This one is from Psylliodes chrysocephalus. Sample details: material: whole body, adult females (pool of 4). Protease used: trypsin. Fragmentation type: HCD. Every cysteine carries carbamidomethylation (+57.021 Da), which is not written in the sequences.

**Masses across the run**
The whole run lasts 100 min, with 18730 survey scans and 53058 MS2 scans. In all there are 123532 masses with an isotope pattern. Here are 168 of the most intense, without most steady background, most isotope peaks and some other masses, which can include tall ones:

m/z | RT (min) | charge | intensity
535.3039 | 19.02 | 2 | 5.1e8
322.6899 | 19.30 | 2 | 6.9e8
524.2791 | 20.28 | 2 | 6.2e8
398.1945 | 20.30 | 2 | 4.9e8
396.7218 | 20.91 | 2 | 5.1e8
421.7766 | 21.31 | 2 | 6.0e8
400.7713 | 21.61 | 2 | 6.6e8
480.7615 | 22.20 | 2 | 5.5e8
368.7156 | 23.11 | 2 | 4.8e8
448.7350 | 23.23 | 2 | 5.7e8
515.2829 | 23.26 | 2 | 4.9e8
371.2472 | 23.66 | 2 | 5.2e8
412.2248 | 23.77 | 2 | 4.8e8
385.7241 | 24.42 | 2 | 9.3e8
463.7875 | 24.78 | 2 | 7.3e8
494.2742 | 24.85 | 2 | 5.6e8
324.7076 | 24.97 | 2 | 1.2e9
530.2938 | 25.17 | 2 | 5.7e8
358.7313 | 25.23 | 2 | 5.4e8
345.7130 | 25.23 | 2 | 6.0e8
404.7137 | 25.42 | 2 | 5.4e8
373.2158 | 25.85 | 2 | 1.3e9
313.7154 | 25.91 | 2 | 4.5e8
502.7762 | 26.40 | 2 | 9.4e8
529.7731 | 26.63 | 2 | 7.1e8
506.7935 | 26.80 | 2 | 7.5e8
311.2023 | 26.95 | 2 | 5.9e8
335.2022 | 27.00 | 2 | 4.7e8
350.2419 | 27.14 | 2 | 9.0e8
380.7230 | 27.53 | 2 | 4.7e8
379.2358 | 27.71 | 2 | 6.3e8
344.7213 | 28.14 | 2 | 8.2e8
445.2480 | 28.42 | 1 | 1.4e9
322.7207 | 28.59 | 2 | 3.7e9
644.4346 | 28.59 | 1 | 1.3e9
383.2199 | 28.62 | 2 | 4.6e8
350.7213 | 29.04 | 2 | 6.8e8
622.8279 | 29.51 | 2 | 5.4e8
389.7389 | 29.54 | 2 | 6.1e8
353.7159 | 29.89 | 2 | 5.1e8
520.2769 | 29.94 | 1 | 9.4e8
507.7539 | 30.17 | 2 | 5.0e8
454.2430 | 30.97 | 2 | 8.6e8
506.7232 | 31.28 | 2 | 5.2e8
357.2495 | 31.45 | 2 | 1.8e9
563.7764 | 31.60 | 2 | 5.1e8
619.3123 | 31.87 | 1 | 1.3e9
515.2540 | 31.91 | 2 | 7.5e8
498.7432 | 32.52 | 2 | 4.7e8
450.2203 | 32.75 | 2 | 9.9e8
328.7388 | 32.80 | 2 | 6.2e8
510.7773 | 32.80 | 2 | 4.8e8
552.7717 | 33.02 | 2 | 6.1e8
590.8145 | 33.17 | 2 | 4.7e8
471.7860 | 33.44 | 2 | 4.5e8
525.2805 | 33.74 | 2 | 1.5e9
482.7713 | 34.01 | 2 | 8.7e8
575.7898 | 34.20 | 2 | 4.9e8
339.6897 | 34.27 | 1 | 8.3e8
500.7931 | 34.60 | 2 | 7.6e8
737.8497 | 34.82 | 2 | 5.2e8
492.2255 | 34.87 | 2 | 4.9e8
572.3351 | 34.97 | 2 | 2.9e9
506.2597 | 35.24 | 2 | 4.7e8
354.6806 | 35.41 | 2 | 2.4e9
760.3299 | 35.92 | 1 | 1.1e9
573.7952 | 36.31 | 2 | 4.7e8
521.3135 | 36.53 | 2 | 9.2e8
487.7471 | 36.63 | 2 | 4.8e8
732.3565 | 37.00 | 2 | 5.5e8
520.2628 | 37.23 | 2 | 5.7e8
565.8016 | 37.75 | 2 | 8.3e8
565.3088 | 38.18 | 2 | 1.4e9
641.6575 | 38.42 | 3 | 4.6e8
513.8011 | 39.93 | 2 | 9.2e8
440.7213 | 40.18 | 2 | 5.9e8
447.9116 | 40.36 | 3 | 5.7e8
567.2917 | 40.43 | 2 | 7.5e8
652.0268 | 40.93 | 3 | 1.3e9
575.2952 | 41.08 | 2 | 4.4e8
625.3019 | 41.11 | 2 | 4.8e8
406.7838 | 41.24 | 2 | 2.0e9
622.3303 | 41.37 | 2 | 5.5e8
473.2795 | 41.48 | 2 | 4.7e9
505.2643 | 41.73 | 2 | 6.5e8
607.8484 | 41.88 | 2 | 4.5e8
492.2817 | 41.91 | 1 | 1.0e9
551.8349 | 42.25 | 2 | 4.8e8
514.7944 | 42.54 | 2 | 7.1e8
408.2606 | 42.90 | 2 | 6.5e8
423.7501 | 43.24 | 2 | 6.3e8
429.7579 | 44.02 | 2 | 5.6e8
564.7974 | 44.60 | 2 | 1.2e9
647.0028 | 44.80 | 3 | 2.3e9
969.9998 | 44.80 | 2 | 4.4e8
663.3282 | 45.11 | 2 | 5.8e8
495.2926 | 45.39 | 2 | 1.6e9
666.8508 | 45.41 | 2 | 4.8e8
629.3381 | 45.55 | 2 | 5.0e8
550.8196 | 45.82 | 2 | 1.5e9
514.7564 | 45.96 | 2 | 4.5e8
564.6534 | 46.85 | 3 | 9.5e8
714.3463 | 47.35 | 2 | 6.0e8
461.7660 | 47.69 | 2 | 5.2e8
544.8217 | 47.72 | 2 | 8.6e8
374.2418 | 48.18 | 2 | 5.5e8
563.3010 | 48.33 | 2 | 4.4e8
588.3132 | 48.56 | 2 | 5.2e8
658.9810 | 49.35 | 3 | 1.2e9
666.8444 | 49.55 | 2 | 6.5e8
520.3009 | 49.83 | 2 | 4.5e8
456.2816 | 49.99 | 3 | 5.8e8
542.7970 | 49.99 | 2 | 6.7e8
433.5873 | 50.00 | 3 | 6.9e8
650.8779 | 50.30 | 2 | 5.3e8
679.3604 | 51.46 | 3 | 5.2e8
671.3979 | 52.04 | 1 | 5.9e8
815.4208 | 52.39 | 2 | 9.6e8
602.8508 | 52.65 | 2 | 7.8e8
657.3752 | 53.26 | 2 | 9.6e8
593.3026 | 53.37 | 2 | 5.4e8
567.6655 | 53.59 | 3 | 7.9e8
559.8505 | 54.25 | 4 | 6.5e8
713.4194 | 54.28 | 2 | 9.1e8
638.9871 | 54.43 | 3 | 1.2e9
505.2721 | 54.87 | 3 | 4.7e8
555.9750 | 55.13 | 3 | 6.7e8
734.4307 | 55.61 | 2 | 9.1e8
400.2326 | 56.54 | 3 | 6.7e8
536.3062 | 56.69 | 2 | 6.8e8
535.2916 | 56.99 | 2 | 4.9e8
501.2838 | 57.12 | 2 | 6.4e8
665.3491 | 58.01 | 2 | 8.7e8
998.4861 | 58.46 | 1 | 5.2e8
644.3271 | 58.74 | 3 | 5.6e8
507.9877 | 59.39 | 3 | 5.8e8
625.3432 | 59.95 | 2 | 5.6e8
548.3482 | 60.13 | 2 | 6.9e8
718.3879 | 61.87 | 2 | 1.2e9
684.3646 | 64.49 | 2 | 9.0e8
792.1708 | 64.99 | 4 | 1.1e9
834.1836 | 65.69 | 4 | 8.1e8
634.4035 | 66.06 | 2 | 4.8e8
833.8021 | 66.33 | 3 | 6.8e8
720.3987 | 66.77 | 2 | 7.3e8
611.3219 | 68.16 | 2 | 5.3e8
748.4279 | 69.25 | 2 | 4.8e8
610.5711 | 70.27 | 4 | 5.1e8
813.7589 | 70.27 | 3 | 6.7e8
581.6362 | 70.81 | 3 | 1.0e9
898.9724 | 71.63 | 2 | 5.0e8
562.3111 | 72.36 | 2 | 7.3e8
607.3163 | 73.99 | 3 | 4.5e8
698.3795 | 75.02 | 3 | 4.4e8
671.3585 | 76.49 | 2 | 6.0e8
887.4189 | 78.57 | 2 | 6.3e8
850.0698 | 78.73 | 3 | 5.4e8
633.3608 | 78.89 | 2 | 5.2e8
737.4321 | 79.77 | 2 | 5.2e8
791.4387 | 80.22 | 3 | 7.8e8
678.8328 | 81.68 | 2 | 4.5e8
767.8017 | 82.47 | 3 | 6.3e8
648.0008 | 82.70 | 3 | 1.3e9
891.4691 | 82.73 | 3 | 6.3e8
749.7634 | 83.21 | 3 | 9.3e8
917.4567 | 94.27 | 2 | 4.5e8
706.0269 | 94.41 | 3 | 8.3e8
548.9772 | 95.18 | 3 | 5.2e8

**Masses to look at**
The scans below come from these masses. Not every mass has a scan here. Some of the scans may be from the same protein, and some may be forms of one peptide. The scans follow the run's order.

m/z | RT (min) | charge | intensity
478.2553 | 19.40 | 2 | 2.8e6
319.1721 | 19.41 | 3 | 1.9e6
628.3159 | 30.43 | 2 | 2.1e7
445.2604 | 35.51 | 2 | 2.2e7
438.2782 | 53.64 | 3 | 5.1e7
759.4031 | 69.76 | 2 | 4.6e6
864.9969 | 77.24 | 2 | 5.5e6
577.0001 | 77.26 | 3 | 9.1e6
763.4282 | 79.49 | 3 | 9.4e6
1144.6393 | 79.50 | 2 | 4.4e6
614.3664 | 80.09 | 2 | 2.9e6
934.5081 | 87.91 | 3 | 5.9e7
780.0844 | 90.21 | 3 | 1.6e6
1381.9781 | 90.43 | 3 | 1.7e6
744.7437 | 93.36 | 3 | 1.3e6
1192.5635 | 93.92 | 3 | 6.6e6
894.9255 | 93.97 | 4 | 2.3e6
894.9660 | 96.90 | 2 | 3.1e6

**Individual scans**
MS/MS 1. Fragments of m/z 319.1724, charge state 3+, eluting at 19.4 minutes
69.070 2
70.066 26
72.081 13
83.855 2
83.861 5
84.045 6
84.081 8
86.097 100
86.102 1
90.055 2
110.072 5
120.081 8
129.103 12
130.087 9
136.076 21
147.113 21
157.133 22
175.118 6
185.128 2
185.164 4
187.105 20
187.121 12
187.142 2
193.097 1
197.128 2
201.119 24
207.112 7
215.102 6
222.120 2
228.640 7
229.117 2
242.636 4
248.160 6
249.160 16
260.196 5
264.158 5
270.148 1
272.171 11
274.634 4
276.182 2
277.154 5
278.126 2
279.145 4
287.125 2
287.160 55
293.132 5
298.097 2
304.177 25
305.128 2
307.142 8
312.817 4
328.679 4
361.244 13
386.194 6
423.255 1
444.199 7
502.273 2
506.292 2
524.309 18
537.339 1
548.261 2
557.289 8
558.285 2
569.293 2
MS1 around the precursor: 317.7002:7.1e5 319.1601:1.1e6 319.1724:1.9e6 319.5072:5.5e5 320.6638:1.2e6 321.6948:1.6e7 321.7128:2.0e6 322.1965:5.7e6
Sequence: AIDVLHCK, probability 0.99
Source protein: Pyridoxal kinase (PSYICH_LOCUS14788, A0A9P0GHY6)
Labelled peaks: 72.081 V immonium, 84.081 K-NH3 immonium, 86.097 L/I immonium, 110.072 H immonium, 129.103 y1-H2O, 130.087 y1-NH3, 147.113 y1, 157.133 a2, 185.128 b2, 279.145 y4^2, 307.142 y2, 328.679 y5^2, 386.194 y6^2, 444.199 y3, 557.289 y4

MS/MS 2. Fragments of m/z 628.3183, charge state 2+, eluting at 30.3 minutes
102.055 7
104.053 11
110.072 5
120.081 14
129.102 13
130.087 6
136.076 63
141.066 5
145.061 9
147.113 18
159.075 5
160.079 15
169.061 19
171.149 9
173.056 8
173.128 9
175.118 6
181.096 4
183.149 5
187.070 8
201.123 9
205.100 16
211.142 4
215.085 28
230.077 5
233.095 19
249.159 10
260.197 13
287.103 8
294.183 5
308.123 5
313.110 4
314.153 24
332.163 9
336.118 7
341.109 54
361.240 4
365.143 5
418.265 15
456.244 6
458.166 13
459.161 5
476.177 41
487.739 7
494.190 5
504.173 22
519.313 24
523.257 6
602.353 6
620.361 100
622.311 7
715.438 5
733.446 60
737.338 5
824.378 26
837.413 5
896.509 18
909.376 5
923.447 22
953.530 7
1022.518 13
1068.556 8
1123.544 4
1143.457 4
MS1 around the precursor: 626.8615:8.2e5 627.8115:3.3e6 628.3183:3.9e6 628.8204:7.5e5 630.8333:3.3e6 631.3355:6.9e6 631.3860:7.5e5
Sequence: EGN[Deamidated]GYITTGTLK at M+1, probability 0.90
Source protein: EF-hand domain-containing protein (PSYICH_LOCUS7317, A0A9P0CXV4)
Labelled peaks: 102.055 a1, 129.102 y1-H2O, 130.087 y1-NH3, 136.076 Y immonium, 145.061 int GN[Deamidated]-CO, 147.113 y1, 159.075 a2, 169.061 b2-H2O, 173.056 int GN[Deamidated], 187.070 b2, 230.077 int GN[Deamidated]G, 260.197 y2, 336.118 int N[Deamidated]GY, 341.109 b4-H2O, 418.265 y4, 504.173 b5-H2O, 519.313 y5, 602.353 y6-H2O, 620.361 y6, 715.438 y7-H2O, 733.446 y7, 896.509 y8, 953.530 y9, 1068.556 y10

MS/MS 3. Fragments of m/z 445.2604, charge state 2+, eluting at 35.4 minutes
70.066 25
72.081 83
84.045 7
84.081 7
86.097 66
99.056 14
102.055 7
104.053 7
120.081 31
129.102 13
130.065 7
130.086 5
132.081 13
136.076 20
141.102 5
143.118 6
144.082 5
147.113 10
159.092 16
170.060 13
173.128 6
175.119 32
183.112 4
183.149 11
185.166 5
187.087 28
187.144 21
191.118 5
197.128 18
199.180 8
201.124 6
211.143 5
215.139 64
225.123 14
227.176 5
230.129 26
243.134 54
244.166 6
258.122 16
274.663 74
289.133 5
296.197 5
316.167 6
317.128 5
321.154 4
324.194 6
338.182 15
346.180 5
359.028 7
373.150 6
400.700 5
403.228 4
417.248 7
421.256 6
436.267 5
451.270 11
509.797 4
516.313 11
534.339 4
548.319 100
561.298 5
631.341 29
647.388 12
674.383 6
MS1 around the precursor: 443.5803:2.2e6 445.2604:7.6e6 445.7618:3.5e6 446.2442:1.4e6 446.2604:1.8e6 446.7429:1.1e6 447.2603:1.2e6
Sequence: ELVPIYR, probability 0.98
Source protein: Pyridoxal kinase (PSYICH_LOCUS14788, A0A9P0GHY6)
Labelled peaks: 70.066 P immonium, 72.081 V immonium, 84.045 E-H2O immonium, 86.097 L/I immonium, 102.055 a1, 136.076 Y immonium, 175.119 y1, 183.149 int PI-CO, 197.128 int VP, 211.143 int PI, 215.139 a2, 225.123 b2-H2O, 243.134 b2, 274.663 y4^2, 321.154 y2-NH3, 324.194 y5^2, 338.182 y2, 451.270 y3, 548.319 y4, 647.388 y5

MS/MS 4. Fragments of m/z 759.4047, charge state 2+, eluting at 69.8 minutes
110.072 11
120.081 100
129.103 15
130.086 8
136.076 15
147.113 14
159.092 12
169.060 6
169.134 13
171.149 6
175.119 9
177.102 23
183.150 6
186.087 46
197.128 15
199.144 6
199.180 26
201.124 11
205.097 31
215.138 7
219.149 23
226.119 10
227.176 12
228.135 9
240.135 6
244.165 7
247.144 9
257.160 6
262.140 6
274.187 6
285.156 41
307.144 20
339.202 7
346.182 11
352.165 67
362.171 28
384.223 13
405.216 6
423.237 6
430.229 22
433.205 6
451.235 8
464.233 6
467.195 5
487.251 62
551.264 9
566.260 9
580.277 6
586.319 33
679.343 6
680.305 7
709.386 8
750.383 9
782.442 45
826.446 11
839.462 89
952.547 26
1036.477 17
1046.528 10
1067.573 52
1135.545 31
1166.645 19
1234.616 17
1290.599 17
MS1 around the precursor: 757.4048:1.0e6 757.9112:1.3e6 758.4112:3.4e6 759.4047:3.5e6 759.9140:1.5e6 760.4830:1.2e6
Sequence: GFFVDIGPVVGPADK, probability 0.99
Source protein: 1-acylglycerol-3-phosphate O-acyltransferase ABHD5 (PSYICH_LOCUS6118, A0A9P0CSK3)
Labelled peaks: 120.081 F immonium, 129.103 y1-H2O, 130.086 y1-NH3, 147.113 y1, 169.134 int PV-CO, 171.149 int VV-CO, 177.102 a2, 197.128 int PV, 199.144 int VV, 205.097 b2, 219.149 int FV-CO, 226.119 int GPA, 247.144 int FV, 262.140 y2, 352.165 b3, 362.171 int FVD, 423.237 a4, 430.229 y4, 451.235 b4, 487.251 y5, 566.260 b5, 586.319 y6, 679.343 b6, 782.442 y8, 839.462 y9, 952.547 y10, 1067.573 y11, 1166.645 y12

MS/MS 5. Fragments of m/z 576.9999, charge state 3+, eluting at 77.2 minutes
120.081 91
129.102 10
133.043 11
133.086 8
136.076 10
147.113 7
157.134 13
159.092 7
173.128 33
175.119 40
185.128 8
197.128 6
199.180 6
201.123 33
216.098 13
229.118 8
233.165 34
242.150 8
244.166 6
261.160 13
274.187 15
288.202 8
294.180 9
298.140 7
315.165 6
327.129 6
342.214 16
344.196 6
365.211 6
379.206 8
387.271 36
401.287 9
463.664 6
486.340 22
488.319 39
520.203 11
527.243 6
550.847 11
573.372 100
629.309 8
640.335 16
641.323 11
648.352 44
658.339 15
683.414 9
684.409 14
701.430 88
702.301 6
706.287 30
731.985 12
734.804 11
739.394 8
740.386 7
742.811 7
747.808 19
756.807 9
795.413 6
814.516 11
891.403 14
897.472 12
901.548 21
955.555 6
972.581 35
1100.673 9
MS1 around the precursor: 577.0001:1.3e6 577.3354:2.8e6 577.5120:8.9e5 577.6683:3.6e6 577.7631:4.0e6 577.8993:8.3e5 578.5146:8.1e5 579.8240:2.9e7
Sequence: LSLENTVASLQSVLVR, probability 0.99
Source protein: Pyridoxal kinase (PSYICH_LOCUS14788, A0A9P0GHY6)
Labelled peaks: 173.128 a2, 175.119 y1, 201.123 b2, 216.098 int NT, 242.150 int LQ, 274.187 y2, 315.165 int NTV, 342.214 y6-H2O^2, 387.271 y3, 486.340 y4, 573.372 y5, 640.335 b6-H2O, 658.339 b6, 683.414 y6-H2O, 684.409 y6-NH3, 701.430 y6, 739.394 b7-H2O, 740.386 b7-NH3, 814.516 y7, 897.472 b9-H2O, 901.548 y8, 955.555 y9-NH3, 972.581 y9

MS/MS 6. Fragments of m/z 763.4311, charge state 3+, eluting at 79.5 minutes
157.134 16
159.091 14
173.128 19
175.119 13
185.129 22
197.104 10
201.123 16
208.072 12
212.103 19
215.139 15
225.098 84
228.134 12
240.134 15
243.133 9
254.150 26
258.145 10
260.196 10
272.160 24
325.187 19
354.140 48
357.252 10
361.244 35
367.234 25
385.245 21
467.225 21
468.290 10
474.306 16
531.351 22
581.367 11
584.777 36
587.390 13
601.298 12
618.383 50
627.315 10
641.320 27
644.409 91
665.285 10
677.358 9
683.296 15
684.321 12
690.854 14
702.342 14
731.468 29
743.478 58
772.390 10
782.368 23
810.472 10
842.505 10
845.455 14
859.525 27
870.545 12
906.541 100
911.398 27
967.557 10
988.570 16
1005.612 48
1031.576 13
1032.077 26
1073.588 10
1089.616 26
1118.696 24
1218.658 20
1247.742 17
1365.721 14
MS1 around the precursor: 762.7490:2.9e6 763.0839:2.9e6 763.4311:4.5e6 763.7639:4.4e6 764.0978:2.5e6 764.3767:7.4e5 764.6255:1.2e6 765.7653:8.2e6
Sequence: LASIITPNLFETEQLSGITIK, probability 0.99
Source protein: Pyridoxal kinase (PSYICH_LOCUS14788, A0A9P0GHY6)
Labelled peaks: 157.134 a2, 185.129 b2, 240.134 int LSG-H2O, 254.150 b3-H2O, 258.145 int LSG, 260.196 y2, 272.160 b3, 325.187 int PNL, 357.252 a4, 361.244 y3, 367.234 b4-H2O, 385.245 b4, 531.351 y5, 581.367 b6-H2O, 601.298 int PNLFE, 618.383 y6, 702.342 int PNLFET, 731.468 y7, 810.472 b8, 842.505 y8-NH3, 845.455 y15^2, 859.525 y8, 988.570 y9, 1089.616 y10, 1218.658 y11, 1365.721 y12

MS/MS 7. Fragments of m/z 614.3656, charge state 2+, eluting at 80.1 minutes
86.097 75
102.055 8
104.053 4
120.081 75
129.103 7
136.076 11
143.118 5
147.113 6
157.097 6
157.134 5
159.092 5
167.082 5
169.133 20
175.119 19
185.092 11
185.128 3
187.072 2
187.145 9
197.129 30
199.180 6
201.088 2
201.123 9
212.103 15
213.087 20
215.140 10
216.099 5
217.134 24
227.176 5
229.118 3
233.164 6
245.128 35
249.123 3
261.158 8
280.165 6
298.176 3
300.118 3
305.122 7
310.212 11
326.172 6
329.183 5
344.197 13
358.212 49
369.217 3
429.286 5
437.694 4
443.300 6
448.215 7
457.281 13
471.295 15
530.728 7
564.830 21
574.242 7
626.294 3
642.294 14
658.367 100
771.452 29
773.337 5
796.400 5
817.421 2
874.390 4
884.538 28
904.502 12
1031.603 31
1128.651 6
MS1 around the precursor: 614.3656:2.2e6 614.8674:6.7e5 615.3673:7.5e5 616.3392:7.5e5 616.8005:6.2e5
Sequence: VPFLLPWLSR, probability 0.99
Source protein: C2 domain-containing protein (PSYICH_LOCUS788, A0A9P0G3D0)
Labelled peaks: 86.097 L/I immonium, 120.081 F immonium, 159.092 W immonium, 169.133 a2, 175.119 y1, 197.129 b2, 199.180 int LL-CO, 201.123 int LS, 217.134 int PF-CO, 227.176 int LL, 233.164 int FL-CO, 245.128 int PF, 261.158 int FL, 344.197 b3, 358.212 y3-NH3, 429.286 a4, 457.281 b4, 471.295 int PFLL, 564.830 y9^2, 658.367 y5, 771.452 y6, 884.538 y7, 1031.603 y8, 1128.651 y9

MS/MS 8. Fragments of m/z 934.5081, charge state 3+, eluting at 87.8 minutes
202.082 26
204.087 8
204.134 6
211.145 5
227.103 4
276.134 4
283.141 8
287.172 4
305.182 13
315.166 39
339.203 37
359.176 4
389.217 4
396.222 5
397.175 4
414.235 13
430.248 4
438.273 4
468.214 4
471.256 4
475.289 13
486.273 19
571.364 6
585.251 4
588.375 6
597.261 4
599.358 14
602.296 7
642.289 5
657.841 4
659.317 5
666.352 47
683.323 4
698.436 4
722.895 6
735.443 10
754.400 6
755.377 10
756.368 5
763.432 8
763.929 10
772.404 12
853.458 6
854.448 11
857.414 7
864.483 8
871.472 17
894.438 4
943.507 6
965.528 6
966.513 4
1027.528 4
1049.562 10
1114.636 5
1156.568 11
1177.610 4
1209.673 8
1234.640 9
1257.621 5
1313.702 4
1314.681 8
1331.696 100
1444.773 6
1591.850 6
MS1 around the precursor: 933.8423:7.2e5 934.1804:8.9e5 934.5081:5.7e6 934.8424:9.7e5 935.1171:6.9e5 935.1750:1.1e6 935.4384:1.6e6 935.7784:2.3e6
Sequence: unassigned

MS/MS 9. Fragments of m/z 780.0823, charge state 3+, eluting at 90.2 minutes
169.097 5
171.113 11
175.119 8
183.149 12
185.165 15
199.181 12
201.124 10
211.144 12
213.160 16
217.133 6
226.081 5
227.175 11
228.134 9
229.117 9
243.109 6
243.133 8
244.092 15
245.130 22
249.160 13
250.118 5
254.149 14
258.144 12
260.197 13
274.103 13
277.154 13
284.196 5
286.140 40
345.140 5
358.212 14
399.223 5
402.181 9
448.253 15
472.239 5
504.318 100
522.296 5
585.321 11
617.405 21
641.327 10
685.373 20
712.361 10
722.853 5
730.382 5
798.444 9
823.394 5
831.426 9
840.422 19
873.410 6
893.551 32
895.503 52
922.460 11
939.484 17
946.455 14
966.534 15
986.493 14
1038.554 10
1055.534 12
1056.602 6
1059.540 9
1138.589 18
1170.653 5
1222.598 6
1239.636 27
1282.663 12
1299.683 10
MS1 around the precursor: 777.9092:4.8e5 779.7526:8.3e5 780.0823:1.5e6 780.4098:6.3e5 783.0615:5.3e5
Sequence: VADISMGLLTIYLDTAQDLQR at M+2, probability 0.90
Source protein: C2 domain-containing protein (PSYICH_LOCUS788, A0A9P0G3D0)
Labelled peaks: 171.113 b2, 175.119 y1, 258.144 a3, 286.140 b3, 399.223 b4, 641.327 y5-H2O, 712.361 y6-H2O, 730.382 y6, 831.426 y7, 946.455 y8, 1059.540 y9, 1222.598 y10
Probable second peptide in the scan: ASLAEICQLITGDAPLYSLFR/3 at m/z 780.08, with 472.239 b5, 585.321 b6, 798.444 y6, 873.410 b8, 895.503 y7, 966.534 y8, 986.493 b9, 1138.589 y10, 1239.636 y11

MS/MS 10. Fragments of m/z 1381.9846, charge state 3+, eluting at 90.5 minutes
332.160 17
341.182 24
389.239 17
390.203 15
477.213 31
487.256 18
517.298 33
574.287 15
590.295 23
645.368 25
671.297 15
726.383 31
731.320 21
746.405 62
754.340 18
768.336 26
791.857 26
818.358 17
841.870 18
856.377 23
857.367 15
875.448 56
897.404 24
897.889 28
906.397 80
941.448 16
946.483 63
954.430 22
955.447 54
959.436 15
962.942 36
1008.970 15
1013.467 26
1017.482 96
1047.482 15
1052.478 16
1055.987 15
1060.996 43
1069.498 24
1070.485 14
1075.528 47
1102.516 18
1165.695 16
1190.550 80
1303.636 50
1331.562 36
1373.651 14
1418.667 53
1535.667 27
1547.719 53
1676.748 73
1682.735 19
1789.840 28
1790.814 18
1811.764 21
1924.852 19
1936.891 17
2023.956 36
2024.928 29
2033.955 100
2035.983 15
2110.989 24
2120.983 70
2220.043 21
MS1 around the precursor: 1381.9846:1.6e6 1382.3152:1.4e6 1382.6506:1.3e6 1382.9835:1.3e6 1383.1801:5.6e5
Sequence: NDPDKTGQVNFDGFFEIVSPFLEEDLDEAETQQELK, probability 0.99
Source protein: EF-hand domain-containing protein (PSYICH_LOCUS7317, A0A9P0CXV4)
Labelled peaks: 332.160 int SPF, 341.182 int PDK, 389.239 y3, 390.203 int FEI, 487.256 int PFLE, 517.298 y4, 645.368 y5, 671.297 b6, 731.320 int PFLEED, 746.405 y6, 768.336 b14^2, 841.870 b15^2, 856.377 b8, 875.448 y7, 897.404 b16-H2O^2, 897.889 b16-NH3^2, 906.397 b16^2, 946.483 y8, 954.430 b17-NH3^2, 955.447 b9, 962.942 b17^2, 1008.970 y17-NH3^2, 1017.482 y17^2, 1047.482 b19-NH3^2, 1052.478 b10-NH3, 1055.987 b19^2, 1060.996 y18^2, 1069.498 b10, 1075.528 y9, 1190.550 y10, 1303.636 y11, 1418.667 y12, 1535.667 b14, 1547.719 y13, 1676.748 y14, 1682.735 b15, 1789.840 y15, 1811.764 b16, 1924.852 b17, 1936.891 y16, 2023.956 b18, 2033.955 y17, 2110.989 b19, 2120.983 y18, 2220.043 y19

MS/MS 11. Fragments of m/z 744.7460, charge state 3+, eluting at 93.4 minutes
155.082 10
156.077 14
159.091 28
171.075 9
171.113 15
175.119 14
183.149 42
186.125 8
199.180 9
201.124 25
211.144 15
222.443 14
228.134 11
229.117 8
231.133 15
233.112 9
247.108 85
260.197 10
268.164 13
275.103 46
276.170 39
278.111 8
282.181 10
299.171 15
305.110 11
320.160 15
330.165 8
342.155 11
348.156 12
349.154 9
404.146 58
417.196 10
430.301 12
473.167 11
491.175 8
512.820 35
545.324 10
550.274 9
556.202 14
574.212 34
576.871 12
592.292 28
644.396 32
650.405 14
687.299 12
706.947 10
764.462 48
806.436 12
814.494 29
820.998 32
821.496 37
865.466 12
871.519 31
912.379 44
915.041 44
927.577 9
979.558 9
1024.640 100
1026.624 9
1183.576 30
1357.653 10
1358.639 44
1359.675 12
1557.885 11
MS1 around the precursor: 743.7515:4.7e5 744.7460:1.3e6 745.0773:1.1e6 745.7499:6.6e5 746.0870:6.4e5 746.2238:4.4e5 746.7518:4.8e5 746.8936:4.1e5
Sequence: [Gln->pyro-Glu]-QYESTLDIFKPLAVVDGLLK, probability 0.99
Source protein: SHSP domain-containing protein (PSYICH_LOCUS5548, A0A9P0CRB6)
Labelled peaks: 171.113 int AV, 183.149 int PL-CO, 201.124 int LD-CO, 211.144 int PL, 229.117 int LD, 247.108 a2, 260.197 y2, 275.103 b2, 276.170 int FK, 282.181 int PLA, 330.165 int TLD, 404.146 b3, 417.196 int STLD, 430.301 y4, 473.167 b4-H2O, 491.175 b4, 512.820 y10^2, 545.324 y5, 574.212 b5-H2O, 576.871 y11^2, 644.396 y6, 650.405 y12^2, 687.299 b6-H2O, 706.947 y13^2, 764.462 y14^2, 814.494 y8, 820.998 y15^2, 821.496 y15^2 13C, 871.519 y16^2, 915.041 y17^2, 927.577 y9, 979.558 y18^2, 1024.640 y10

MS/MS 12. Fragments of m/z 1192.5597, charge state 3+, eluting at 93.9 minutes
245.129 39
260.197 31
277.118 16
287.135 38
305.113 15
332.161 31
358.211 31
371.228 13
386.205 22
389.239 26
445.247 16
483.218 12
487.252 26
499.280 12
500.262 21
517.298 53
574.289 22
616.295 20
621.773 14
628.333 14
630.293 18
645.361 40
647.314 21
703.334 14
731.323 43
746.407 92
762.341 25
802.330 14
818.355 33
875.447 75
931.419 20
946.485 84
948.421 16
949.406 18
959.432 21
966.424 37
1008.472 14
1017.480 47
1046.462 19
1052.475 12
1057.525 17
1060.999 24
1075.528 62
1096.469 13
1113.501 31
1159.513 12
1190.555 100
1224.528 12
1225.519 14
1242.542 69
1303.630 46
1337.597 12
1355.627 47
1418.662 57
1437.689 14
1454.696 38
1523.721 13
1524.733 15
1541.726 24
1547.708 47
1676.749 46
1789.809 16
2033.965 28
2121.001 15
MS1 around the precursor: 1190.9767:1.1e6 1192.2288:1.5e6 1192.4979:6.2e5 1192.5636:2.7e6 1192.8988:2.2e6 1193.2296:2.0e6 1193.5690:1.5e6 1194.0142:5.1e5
Sequence: TGQVNFDGFFEIVSPFLEEDLDEAETQQELK at M+1, probability 0.99
Source protein: EF-hand domain-containing protein (PSYICH_LOCUS7317, A0A9P0CXV4)
Labelled peaks: 245.129 int PF, 260.197 y2, 277.118 int FE, 287.135 b3, 332.161 int SPF, 358.211 a4, 371.228 y3-H2O, 386.205 b4, 389.239 y3, 445.247 int SPFL, 483.218 b5-NH3, 487.252 int PFLE, 517.298 y4, 616.295 int PFLEE, 628.333 y5-NH3, 630.293 b6-NH3, 645.361 y5, 647.314 b6, 731.323 int PFLEED, 746.407 y6, 762.341 b7, 802.330 b8-NH3, 875.447 y7, 946.485 y8, 948.421 b9-H2O, 949.406 b9-NH3, 966.424 b9, 1008.472 y17-H2O^2, 1017.480 y17^2, 1052.475 y18-NH3^2, 1057.525 y9-H2O, 1060.999 y18^2, 1075.528 y9, 1096.469 b10-NH3, 1113.501 b10, 1190.555 y10, 1224.528 b11-H2O, 1225.519 b11-NH3, 1242.542 b11, 1303.630 y11, 1355.627 b12, 1418.662 y12, 1454.696 b13, 1523.721 b14-H2O, 1524.733 b14-H2O 13C, 1541.726 b14, 1547.708 y13, 1676.749 y14, 2033.965 y17, 2121.001 y18

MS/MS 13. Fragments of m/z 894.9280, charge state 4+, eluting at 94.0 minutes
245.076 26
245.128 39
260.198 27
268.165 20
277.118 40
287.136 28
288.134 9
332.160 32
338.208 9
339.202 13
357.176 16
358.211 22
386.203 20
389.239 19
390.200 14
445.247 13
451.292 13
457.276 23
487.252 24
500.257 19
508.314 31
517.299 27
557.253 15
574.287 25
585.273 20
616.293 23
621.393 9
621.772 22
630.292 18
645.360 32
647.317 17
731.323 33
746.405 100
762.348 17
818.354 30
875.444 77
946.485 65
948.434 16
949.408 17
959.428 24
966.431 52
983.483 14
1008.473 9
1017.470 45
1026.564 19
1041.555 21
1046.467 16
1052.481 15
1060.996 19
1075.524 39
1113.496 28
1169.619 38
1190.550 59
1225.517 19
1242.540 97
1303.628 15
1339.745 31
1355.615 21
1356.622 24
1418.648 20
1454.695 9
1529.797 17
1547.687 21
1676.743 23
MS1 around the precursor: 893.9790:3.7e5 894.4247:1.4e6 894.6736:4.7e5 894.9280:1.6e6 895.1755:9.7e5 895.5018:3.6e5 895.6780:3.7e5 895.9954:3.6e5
Sequence: TGQVNFDGFFEIVSPFLEEDLDEAETQQELK at M+2, probability 0.99
Source protein: EF-hand domain-containing protein (PSYICH_LOCUS7317, A0A9P0CXV4)
Labelled peaks: 245.076 int ED, 245.128 int PF, 260.198 y2, 277.118 int FE, 287.136 b3, 332.160 int SPF, 358.211 int PFL, 386.203 b4, 389.239 y3, 390.200 int FEI, 487.252 int PFLE, 517.299 y4, 616.293 int PFLEE, 630.292 b6-NH3, 645.360 y5, 647.317 b6, 731.323 int PFLEED, 746.405 y6, 762.348 b7, 875.444 y7, 946.485 y8, 948.434 b9-H2O, 949.408 b9-NH3, 966.431 b9, 1008.473 y17-H2O^2, 1017.470 y17^2, 1052.481 y18-NH3^2, 1060.996 y18^2, 1075.524 y9, 1113.496 b10, 1190.550 y10, 1225.517 b11-NH3, 1242.540 b11, 1303.628 y11, 1355.615 b12, 1356.622 b12 13C, 1418.648 y12, 1454.695 b13, 1547.687 y13, 1676.743 y14

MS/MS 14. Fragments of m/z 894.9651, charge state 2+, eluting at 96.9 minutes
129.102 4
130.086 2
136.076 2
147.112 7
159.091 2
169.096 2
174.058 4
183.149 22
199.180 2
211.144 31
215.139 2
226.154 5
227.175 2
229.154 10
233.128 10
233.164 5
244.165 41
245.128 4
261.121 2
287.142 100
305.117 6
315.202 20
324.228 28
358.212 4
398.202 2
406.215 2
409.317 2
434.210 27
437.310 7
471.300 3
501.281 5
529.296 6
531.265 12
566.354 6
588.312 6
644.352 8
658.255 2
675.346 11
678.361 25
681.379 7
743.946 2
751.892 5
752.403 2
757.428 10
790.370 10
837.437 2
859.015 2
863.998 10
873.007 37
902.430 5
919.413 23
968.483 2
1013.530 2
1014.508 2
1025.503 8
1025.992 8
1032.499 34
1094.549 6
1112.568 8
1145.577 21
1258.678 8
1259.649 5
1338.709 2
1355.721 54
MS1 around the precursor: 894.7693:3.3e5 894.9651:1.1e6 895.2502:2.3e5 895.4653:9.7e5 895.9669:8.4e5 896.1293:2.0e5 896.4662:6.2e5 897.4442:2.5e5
Sequence: [Acetyl]-MLFPLLLEDSSWAPK, probability 0.99
Source protein: SHSP domain-containing protein (PSYICH_LOCUS5548, A0A9P0CRB6)
Labelled peaks: 129.102 y1-H2O, 130.086 y1-NH3, 147.112 y1, 159.091 W immonium, 169.096 int AP, 174.058 b1, 183.149 int PL-CO, 199.180 int LL-CO, 211.144 int PL, 226.154 y2-H2O, 227.175 int LL, 244.165 y2, 245.128 int FP, 287.142 b2, 315.202 y3, 324.228 int PLL, 358.212 int LFP, 406.215 a3, 434.210 b3, 437.310 int PLLL, 501.281 y4, 531.265 b4, 566.354 int PLLLE, 588.312 y5, 644.352 b5, 675.346 y6, 678.361 y12^2, 681.379 int PLLLED, 751.892 y13^2, 757.428 b6, 790.370 y7, 919.413 y8, 1032.499 y9, 1145.577 y10, 1258.678 y11, 1355.721 y12

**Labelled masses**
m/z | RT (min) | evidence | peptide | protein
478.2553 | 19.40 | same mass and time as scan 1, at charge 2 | AIDVLHCK | Pyridoxal kinase (A0A9P0GHY6)
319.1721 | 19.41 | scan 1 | AIDVLHCK | Pyridoxal kinase (A0A9P0GHY6)
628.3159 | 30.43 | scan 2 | EGN[Deamidated]GYITTGTLK at M+1 | EF-hand domain-containing protein (A0A9P0CXV4)
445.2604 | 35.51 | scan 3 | ELVPIYR | Pyridoxal kinase (A0A9P0GHY6)
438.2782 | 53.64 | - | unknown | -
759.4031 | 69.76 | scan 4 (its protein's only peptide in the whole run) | GFFVDIGPVVGPADK | 1-acylglycerol-3-phosphate O-acyltransferase ABHD5 (A0A9P0CSK3) (rests on one peptide)
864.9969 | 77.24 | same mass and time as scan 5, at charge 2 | LSLENTVASLQSVLVR | Pyridoxal kinase (A0A9P0GHY6)
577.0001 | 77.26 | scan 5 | LSLENTVASLQSVLVR | Pyridoxal kinase (A0A9P0GHY6)
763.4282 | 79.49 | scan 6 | LASIITPNLFETEQLSGITIK | Pyridoxal kinase (A0A9P0GHY6)
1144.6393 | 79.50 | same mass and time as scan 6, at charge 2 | LASIITPNLFETEQLSGITIK | Pyridoxal kinase (A0A9P0GHY6)
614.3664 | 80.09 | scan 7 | VPFLLPWLSR | C2 domain-containing protein (A0A9P0G3D0)
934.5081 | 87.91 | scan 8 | unknown | -
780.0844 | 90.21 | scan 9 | VADISMGLLTIYLDTAQDLQR at M+2 | C2 domain-containing protein (A0A9P0G3D0)
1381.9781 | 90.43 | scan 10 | NDPDKTGQVNFDGFFEIVSPFLEEDLDEAETQQELK | EF-hand domain-containing protein (A0A9P0CXV4)
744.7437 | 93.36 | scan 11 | [Gln->pyro-Glu]-QYESTLDIFKPLAVVDGLLK | SHSP domain-containing protein (A0A9P0CRB6)
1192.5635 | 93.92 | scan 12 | TGQVNFDGFFEIVSPFLEEDLDEAETQQELK at M+1 | EF-hand domain-containing protein (A0A9P0CXV4)
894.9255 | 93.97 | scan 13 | TGQVNFDGFFEIVSPFLEEDLDEAETQQELK at M+2 | EF-hand domain-containing protein (A0A9P0CXV4)
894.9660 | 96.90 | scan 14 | [Acetyl]-MLFPLLLEDSSWAPK | SHSP domain-containing protein (A0A9P0CRB6)

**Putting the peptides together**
- Scans 1, 3, 5 and 6: 4 peptides of Pyridoxal kinase (PSYICH_LOCUS14788, A0A9P0GHY6). These scans cover residues 12-18, 24-44, 52-59 and 128-143 of its 182 residues.
- Scans 2, 10, 12 and 13: 3 peptides of EF-hand domain-containing protein (PSYICH_LOCUS7317, A0A9P0CXV4). These scans cover residues 54-89 and 98-109 of its 165 residues.
- Scans 7 and 9: 2 peptides of C2 domain-containing protein (PSYICH_LOCUS788, A0A9P0G3D0). These scans cover residues 434-454 and 723-732 of its 810 residues.
- Scans 11 and 14: 2 peptides of SHSP domain-containing protein (PSYICH_LOCUS5548, A0A9P0CRB6). These scans cover residues 1-15 and 18-37 of its 181 residues.